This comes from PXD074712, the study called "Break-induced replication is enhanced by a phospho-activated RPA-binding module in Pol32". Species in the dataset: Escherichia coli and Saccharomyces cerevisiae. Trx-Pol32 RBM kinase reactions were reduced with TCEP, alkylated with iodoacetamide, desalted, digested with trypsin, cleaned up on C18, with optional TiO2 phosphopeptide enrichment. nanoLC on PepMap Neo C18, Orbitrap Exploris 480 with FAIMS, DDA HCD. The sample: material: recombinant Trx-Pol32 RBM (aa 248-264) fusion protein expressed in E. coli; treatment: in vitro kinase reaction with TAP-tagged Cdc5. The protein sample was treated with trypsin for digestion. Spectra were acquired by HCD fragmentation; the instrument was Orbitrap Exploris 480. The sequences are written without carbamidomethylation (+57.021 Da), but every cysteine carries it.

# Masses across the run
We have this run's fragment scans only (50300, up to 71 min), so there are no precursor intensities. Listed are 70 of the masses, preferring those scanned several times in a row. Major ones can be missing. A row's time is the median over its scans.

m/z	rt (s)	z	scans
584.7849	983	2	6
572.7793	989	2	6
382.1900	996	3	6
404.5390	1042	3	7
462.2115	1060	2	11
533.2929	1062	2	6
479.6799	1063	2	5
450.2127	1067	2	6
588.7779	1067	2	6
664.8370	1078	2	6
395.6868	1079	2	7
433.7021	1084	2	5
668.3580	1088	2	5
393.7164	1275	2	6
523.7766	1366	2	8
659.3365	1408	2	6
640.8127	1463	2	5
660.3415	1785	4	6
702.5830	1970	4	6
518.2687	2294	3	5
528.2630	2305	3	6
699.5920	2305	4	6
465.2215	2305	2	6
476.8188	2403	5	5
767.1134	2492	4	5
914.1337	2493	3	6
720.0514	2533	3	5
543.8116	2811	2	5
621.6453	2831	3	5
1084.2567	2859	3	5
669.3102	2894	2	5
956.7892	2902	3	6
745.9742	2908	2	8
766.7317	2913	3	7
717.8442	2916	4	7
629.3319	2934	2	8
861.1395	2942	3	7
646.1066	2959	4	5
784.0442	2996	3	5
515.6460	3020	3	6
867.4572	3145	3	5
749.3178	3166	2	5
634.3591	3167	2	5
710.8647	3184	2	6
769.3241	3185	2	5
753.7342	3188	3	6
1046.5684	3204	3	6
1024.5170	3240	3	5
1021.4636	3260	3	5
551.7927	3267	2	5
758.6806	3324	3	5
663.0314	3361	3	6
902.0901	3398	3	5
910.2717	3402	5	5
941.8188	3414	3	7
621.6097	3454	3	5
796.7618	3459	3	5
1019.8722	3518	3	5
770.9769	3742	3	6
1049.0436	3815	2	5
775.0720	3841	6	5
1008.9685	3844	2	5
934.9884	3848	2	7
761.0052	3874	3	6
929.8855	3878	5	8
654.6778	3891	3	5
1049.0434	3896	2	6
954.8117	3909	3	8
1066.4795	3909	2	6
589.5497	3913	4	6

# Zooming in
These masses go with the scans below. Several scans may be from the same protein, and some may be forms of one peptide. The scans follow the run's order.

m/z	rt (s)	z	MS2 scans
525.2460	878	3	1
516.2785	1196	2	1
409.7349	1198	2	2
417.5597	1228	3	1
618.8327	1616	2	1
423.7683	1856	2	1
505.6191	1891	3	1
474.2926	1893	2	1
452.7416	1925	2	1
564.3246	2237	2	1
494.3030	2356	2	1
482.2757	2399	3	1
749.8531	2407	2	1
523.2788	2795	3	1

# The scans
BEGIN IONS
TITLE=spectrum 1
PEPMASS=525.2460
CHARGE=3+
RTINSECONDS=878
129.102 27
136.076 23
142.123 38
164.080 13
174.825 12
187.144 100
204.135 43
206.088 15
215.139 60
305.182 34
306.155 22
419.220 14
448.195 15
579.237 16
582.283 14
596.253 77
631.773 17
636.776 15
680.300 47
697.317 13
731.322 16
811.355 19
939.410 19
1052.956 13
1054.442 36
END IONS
Best candidate: ITPAHDQNDYNTGK 99%
Peaks accounted for:
204.135: y2 +GK
305.182: y3 +T
419.220: y4 +N
582.283: y5 +Y
697.317: y6 +D
811.355: y7 +N
939.410: y8 +Q
1054.442: y9 +D
596.253: y10^2 +H
631.773: y11^2 +A
680.300: y12^2 +P
215.139: b2 +IT
129.102: y1-H2O
187.144: a2
306.155: int PAH
136.076: imm(Y)

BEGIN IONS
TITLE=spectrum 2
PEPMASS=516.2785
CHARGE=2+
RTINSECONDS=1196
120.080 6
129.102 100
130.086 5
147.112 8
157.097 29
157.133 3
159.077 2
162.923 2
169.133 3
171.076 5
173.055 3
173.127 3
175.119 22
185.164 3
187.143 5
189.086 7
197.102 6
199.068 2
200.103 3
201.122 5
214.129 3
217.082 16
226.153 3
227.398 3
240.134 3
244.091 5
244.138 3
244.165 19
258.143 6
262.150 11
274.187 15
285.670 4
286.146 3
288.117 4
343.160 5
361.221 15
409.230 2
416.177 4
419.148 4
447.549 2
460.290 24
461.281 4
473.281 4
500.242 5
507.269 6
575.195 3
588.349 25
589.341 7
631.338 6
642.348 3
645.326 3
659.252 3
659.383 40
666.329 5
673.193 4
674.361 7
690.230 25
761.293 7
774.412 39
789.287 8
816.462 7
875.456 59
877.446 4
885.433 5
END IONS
Best candidate: GVTDAQVVSR 99%
Peaks accounted for:
175.119: y1 +R
262.150: y2 +S
361.221: y3 +V
460.290: y4 +V
588.349: y5 +Q
659.383: y6 +A
774.412: y7 +D
875.456: y8 +T
157.097: b2 +GV
258.143: b3 +T
244.138: y2-H2O
285.670: y5-H2O^2
642.348: y6-NH3
240.134: b3-H2O
129.102: a2
507.269: prec-H2O^2
173.127: int VT-CO
189.086: int TD-CO
200.103: int AQ
201.122: int VT
217.082: int TD
288.117: int TDA
416.177: int TDAQ

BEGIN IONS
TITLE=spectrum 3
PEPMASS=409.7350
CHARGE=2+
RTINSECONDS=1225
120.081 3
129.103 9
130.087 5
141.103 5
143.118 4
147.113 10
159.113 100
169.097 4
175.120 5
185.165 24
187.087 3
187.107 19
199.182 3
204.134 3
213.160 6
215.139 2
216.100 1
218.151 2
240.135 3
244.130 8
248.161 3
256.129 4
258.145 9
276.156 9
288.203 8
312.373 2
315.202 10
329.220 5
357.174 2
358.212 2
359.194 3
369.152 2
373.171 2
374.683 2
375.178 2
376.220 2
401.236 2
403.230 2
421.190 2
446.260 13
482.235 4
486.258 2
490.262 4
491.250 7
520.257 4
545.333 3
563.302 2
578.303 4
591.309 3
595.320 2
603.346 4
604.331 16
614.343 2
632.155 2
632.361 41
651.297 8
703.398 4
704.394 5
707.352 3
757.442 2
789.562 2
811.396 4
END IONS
Best candidate: SVSVGIEK 85%
Peaks accounted for:
147.113: y1 +K
276.156: y2 +E
446.260: y4 +GI
545.333: y5 +V
632.361: y6 +S
187.107: b2 +SV
129.103: y1-H2O
130.087: y1-NH3
258.145: y2-H2O
614.343: y6-H2O
169.097: b2-H2O
256.129: b3-H2O
159.113: a2
244.130: int SVG

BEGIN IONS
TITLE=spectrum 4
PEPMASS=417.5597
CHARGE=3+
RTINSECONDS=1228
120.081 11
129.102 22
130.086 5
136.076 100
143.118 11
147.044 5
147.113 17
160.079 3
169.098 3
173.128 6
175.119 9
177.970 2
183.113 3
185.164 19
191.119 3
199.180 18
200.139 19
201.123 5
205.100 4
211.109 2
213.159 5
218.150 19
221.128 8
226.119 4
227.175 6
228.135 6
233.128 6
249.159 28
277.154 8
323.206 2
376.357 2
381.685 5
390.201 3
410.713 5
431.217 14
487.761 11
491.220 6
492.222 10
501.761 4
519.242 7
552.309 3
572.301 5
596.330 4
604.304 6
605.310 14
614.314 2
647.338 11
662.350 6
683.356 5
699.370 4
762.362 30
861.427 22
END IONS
Best candidate: YLIVDKENEK 99%
Peaks accounted for:
147.113: y1 +K
390.201: y3 +NE
519.242: y4 +E
647.338: y5 +K
762.362: y6 +D
381.685: y6^2
861.427: y7 +V
431.217: y7^2
487.761: y8^2 +I
277.154: b2 +YL
129.102: y1-H2O
130.086: y1-NH3
249.159: a2
185.164: int IV-CO
199.180: int LI-CO
213.159: int IV
227.175: int LI
136.076: imm(Y)

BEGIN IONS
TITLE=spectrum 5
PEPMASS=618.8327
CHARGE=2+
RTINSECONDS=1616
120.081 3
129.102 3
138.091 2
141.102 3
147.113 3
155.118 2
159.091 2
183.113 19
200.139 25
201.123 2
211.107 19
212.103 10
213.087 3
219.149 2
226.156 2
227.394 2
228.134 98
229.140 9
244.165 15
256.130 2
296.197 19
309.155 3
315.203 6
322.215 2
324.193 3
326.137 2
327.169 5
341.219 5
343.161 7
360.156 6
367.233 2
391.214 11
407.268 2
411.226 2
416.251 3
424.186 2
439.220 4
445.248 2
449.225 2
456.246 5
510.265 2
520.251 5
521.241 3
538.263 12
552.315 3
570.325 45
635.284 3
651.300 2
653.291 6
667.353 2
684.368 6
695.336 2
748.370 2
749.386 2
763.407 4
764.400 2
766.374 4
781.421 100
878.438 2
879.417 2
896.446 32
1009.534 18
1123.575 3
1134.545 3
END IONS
Best candidate: LNIDPNPGTAPK 75%
Peaks accounted for:
147.113: y1 +K
244.165: y2 +P
315.203: y3 +A
416.251: y4 +T
570.325: y6 +PG
684.368: y7 +N
781.421: y8 +P
391.214: y8^2
896.446: y9 +D
1009.534: y10 +I
1123.575: y11 +N
228.134: b2 +LN
341.219: b3 +I
456.246: b4 +D
764.400: b7 +PNP
129.102: y1-H2O
226.156: y2-H2O
552.315: y6-H2O
763.407: y8-H2O
878.438: y9-H2O
879.417: y9-NH3
211.107: b2-NH3
324.193: b3-NH3
439.220: b4-NH3
200.139: a2
212.103: int PN
213.087: int DP
256.130: int PGT
309.155: int PNP
327.169: int PGTA
343.161: int NID
424.186: int DPNP
538.263: int PNPGTA

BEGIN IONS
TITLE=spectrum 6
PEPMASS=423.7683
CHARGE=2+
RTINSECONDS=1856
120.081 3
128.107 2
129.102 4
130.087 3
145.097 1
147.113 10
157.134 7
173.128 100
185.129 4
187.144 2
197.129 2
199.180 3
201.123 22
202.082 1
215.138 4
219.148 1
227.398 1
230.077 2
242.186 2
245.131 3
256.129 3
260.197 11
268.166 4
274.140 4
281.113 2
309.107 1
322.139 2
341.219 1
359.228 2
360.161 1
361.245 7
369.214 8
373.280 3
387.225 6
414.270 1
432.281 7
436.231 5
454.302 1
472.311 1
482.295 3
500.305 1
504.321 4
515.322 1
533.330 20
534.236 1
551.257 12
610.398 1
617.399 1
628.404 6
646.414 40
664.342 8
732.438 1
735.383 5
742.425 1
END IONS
Best candidate: SLLTATLK 99%
Peaks accounted for:
147.113: y1 +K
260.197: y2 +L
361.245: y3 +T
432.281: y4 +A
533.330: y5 +T
646.414: y6 +L
201.123: b2 +SL
129.102: y1-H2O
130.087: y1-NH3
242.186: y2-H2O
414.270: y4-H2O
515.322: y5-H2O
628.404: y6-H2O
173.128: a2
187.144: int LT-CO
197.129: int LT-H2O
215.138: int LT
256.129: int TAT-H2O
274.140: int TAT
387.225: int LTAT

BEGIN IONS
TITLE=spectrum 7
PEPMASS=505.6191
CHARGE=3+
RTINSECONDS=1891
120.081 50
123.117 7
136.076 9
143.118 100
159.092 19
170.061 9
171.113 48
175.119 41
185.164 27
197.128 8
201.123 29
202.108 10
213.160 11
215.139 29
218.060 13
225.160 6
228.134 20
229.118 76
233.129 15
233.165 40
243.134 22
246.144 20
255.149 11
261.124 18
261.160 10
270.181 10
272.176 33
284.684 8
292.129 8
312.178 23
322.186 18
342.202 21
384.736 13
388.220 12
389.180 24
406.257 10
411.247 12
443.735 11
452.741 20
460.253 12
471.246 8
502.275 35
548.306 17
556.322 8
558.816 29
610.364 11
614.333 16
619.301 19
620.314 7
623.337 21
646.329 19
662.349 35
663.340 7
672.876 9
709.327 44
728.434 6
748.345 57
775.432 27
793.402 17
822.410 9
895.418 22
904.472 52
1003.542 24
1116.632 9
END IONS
Best candidate: GLVELVEINHVHR 99%
Peaks accounted for:
175.119: y1 +R
312.178: y2 +H
411.247: y3 +V
548.306: y4 +H
662.349: y5 +N
775.432: y6 +I
388.220: y6^2
904.472: y7 +E
452.741: y7^2
1003.542: y8 +V
502.275: y8^2
1116.632: y9 +L
558.816: y9^2
623.337: y10^2 +E
672.876: y11^2 +V
171.113: b2 +GL
270.181: b3 +V
443.735: y7-H2O^2
614.333: y10-H2O^2
143.118: a2
342.202: int LVE
471.246: int ELVE

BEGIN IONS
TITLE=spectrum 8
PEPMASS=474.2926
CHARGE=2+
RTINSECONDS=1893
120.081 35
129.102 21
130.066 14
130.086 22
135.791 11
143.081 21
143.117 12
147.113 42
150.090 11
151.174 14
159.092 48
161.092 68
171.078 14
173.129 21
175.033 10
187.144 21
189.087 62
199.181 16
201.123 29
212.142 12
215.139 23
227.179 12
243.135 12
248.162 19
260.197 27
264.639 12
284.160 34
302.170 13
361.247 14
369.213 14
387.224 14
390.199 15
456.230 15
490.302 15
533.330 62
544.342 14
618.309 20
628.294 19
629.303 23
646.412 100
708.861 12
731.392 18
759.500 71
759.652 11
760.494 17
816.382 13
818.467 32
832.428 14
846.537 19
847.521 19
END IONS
Relative to scan 6, the neutral mass is about 101.05 Da heavier. Shared peaks include that scan's y1, y2, y3, y5 and y6. Shifted by that mass: that scan's b2 to 302.170 (b3 here).
Best candidate: TSLLTATLK 99%
Peaks accounted for:
147.113: y1 +K
260.197: y2 +L
361.247: y3 +T
533.330: y5 +TA
646.412: y6 +L
759.500: y7 +L
846.537: y8 +S
189.087: b2 +TS
302.170: b3 +L
129.102: y1-H2O
130.086: y1-NH3
171.078: b2-H2O
284.160: b3-H2O
161.092: a2
173.129: int SL-CO
187.144: int LT-CO
201.123: int SL
215.139: int LT
387.224: int LTAT

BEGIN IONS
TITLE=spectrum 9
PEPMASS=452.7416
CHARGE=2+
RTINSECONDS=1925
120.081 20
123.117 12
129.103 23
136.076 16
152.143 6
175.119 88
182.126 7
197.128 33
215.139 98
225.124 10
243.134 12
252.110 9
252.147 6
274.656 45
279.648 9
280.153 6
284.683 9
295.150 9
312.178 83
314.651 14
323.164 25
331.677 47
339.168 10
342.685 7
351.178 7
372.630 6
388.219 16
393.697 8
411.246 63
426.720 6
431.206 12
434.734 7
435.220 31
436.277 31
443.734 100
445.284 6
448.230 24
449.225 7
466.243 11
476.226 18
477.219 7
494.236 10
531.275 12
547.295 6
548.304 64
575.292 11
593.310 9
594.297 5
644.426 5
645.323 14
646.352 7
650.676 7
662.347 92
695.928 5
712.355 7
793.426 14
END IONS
Relative to scan 7, the neutral mass is about 610.37 Da lighter. Shared peaks include scan 7's y1, y2, y3, y4, y5 and y6^2.
Best candidate: EINHVHR 99%
Peaks accounted for:
175.119: y1 +R
312.178: y2 +H
411.246: y3 +V
548.304: y4 +H
274.656: y4^2
662.347: y5 +N
331.677: y5^2
388.219: y6^2 +I
243.134: b2 +EI
494.236: b4 +NH
593.310: b5 +V
295.150: y2-NH3
531.275: y4-NH3
645.323: y5-NH3
323.164: y5-NH3^2
225.124: b2-H2O
339.168: b3-H2O
476.226: b4-H2O
575.292: b5-H2O
712.355: b6-H2O
215.139: a2
466.243: a4
443.734: prec-H2O^2
252.110: int NH
351.178: int NHV

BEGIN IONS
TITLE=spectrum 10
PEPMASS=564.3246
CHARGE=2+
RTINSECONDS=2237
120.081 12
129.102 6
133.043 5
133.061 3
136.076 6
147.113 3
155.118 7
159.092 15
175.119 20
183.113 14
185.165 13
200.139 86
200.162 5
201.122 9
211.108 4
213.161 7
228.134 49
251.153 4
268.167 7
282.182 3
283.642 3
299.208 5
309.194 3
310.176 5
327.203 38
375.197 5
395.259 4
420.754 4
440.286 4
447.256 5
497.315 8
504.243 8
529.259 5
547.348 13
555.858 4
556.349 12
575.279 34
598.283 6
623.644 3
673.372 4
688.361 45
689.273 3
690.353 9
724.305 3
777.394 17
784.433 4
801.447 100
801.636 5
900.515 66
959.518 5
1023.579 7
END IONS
Best candidate: NLVLLAEAER 99%
Peaks accounted for:
175.119: y1 +R
375.197: y3 +AE
504.243: y4 +E
575.279: y5 +A
688.361: y6 +L
801.447: y7 +L
900.515: y8 +V
228.134: b2 +NL
327.203: b3 +V
440.286: b4 +L
211.108: b2-NH3
309.194: b3-H2O
310.176: b3-NH3
200.139: a2
299.208: a3
185.165: int LV-CO
213.161: int LV

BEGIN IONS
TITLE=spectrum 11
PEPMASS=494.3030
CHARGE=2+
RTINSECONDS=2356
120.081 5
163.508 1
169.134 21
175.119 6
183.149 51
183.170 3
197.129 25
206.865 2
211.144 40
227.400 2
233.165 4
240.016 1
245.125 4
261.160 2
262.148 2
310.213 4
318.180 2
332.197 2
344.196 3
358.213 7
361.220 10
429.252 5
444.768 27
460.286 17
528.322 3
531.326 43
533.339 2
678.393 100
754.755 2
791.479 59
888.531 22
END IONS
Best candidate: VPLFAVVSR 99%
Peaks accounted for:
175.119: y1 +R
262.148: y2 +S
361.220: y3 +V
460.286: y4 +V
531.326: y5 +A
678.393: y6 +F
791.479: y7 +L
888.531: y8 +P
444.768: y8^2
197.129: b2 +VP
310.213: b3 +L
528.322: b5 +FA
245.125: y2-NH3
344.196: y3-NH3
169.134: a2
183.149: int PL-CO
211.144: int PL
233.165: int LF-CO
261.160: int LF
318.180: int FAV
332.197: int LFA
358.213: int PLF
429.252: int PLFA
120.081: imm(F)

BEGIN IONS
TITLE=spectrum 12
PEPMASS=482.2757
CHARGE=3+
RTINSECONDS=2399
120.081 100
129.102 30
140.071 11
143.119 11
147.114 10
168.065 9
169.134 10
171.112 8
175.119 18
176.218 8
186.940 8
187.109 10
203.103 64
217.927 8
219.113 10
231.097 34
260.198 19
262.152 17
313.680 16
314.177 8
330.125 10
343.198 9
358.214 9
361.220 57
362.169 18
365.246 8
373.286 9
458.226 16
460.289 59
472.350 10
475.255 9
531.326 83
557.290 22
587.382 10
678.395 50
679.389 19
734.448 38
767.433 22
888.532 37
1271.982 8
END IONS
Relative to scan 11, the neutral mass is about 457.21 Da heavier. The peaks in common include scan 11's y1, y2, y3, y4, y5, y6 and y8. Shifted by that mass: scan 11's b3 to 767.433 (b7 here).
Best candidate: VDDKVPLFAVVSR 99%
Peaks accounted for:
175.119: y1 +R
262.152: y2 +S
361.220: y3 +V
460.289: y4 +V
531.326: y5 +A
678.395: y6 +F
888.532: y8 +PL
458.226: b4
557.290: b5 +V
767.433: b7 +PL
187.109: a2
143.119: int AV-CO
171.112: int AV
219.113: int FA
343.198: int DKV
358.214: int PLF
120.081: imm(F)

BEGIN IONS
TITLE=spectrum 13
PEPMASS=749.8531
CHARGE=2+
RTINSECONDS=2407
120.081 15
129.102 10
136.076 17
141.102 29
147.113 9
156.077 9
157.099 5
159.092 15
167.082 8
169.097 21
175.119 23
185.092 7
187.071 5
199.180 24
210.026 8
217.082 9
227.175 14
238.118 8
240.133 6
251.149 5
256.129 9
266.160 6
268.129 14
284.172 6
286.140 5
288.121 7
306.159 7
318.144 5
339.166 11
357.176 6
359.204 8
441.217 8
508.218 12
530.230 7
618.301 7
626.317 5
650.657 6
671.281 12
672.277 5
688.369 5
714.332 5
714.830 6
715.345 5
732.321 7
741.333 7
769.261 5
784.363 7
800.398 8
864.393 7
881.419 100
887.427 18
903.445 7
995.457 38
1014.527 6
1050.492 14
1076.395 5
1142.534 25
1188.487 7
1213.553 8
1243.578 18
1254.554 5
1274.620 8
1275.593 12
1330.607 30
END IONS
Best candidate: APSTFNPLYSMDR 99%
Peaks accounted for:
175.119: y1 +R
508.218: y4 +SMD
671.281: y5 +Y
784.363: y6 +L
881.419: y7 +P
441.217: y7^2
995.457: y8 +N
1142.534: y9 +F
1243.578: y10 +T
1330.607: y11 +S
714.332: y12^2 +P
169.097: b2 +AP
256.129: b3 +S
357.176: b4 +T
715.345: b7 +FNP
864.393: y7-NH3
238.118: b3-H2O
339.166: b4-H2O
141.102: a2
741.333: prec-NH3^2
157.099: int PS-CO
167.082: int PS-H2O
185.092: int PS
268.129: int PST-H2O
286.140: int PST
120.081: imm(F)
136.076: imm(Y)
714.830: y12^2 iso1

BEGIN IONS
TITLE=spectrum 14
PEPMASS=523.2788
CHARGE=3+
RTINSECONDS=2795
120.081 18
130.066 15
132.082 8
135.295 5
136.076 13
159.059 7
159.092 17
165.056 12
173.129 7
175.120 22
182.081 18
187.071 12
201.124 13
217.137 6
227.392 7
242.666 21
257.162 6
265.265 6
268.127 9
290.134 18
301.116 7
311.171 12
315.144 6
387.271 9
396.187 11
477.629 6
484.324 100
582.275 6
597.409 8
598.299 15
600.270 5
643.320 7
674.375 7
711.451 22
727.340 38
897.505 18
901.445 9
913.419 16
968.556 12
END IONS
Best candidate: EGVAGWAGENLPLVR 99%
Peaks accounted for:
175.120: y1 +R
387.271: y3 +LV
484.324: y4 +P
242.666: y4^2
597.409: y5 +L
711.451: y6 +N
897.505: y8 +GE
968.556: y9 +A
187.071: b2 +EG
600.270: b6
257.162: y2-NH3
268.127: b3-H2O
396.187: b5-H2O
582.275: b6-H2O
301.116: int GEN
315.144: int AGW
159.092: imm(W)

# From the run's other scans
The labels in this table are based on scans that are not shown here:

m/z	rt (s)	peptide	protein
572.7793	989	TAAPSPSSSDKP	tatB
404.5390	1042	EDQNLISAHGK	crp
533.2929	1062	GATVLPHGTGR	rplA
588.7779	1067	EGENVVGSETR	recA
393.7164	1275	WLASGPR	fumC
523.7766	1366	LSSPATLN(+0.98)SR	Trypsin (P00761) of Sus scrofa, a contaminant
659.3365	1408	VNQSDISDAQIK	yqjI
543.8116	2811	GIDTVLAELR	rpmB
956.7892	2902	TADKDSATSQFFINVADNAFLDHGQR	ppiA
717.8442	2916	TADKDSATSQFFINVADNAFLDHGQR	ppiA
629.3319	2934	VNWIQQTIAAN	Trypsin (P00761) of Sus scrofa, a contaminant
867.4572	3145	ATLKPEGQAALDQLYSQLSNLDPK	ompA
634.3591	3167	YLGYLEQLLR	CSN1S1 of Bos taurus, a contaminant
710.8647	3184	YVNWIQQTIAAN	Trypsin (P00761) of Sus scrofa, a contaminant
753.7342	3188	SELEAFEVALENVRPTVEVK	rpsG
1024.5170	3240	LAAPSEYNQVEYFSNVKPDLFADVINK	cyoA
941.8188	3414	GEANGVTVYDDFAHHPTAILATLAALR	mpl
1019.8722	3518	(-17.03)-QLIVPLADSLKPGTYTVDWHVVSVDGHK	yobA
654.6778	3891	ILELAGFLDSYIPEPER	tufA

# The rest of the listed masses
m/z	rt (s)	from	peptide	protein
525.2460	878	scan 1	ITPAHDQNDYNTGK	VAS1
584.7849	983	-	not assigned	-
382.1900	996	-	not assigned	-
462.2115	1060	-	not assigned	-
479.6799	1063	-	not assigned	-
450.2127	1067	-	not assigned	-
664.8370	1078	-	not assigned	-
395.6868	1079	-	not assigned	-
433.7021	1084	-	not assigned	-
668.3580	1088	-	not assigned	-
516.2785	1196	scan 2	GVTDAQVVSR	glgA
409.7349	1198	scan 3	SVSVGIEK	HOM6
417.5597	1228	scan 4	YLIVDKENEK	speG
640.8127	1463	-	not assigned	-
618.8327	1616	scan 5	LNIDPNPGTAPK (uncertain)	-
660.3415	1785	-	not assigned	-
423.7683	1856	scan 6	SLLTATLK	hslO
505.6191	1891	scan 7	GLVELVEINHVHR	speG
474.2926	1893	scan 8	TSLLTATLK	hslO
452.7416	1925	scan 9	EINHVHR	speG
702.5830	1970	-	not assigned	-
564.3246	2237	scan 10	NLVLLAEAER	HOM6
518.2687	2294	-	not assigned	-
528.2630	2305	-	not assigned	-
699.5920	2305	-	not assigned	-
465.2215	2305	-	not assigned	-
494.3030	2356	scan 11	VPLFAVVSR	glgA
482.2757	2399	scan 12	VDDKVPLFAVVSR	glgA
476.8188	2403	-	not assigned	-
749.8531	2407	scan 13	APSTFNPLYSMDR	mrcA
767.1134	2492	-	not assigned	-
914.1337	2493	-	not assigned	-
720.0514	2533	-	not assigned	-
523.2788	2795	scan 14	EGVAGWAGENLPLVR	yibN
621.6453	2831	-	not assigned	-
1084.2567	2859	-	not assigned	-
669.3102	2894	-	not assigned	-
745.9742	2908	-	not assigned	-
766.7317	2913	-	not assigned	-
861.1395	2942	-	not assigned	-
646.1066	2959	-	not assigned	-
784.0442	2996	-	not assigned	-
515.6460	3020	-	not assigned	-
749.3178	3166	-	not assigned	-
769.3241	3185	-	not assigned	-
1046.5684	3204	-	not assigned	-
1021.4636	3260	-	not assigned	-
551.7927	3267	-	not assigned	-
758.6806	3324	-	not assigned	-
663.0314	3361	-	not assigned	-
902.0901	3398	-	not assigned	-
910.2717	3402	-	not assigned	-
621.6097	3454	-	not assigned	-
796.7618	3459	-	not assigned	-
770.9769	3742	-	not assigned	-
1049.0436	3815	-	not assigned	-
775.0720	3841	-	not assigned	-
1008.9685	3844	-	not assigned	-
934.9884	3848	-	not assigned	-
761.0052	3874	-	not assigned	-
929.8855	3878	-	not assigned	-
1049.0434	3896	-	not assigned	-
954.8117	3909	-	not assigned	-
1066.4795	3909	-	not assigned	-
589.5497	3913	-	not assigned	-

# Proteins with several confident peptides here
- Scans 2, 11 and 12: 3 peptides of Glycogen synthase (glgA, P0A6V0). These scans cover residues 50-59 and 288-300 of its 477 residues.
- Scans 3 and 10: 2 peptides of Homoserine dehydrogenase (HOM6, P31116, Saccharomyces cerevisiae). These scans cover residues 34-43 and 297-304 of its 359 residues.
- Scans 4, 7 and 9: 3 peptides of Spermidine N(1)-acetyltransferase (speG, P0A952). These scans cover residues 70-82 and 121-130 of its 186 residues.
- Scans 6 and 8: 2 peptides of 33 kDa chaperonin (hslO, P0A6Y7). These scans cover residues 52-60 of its 292 residues.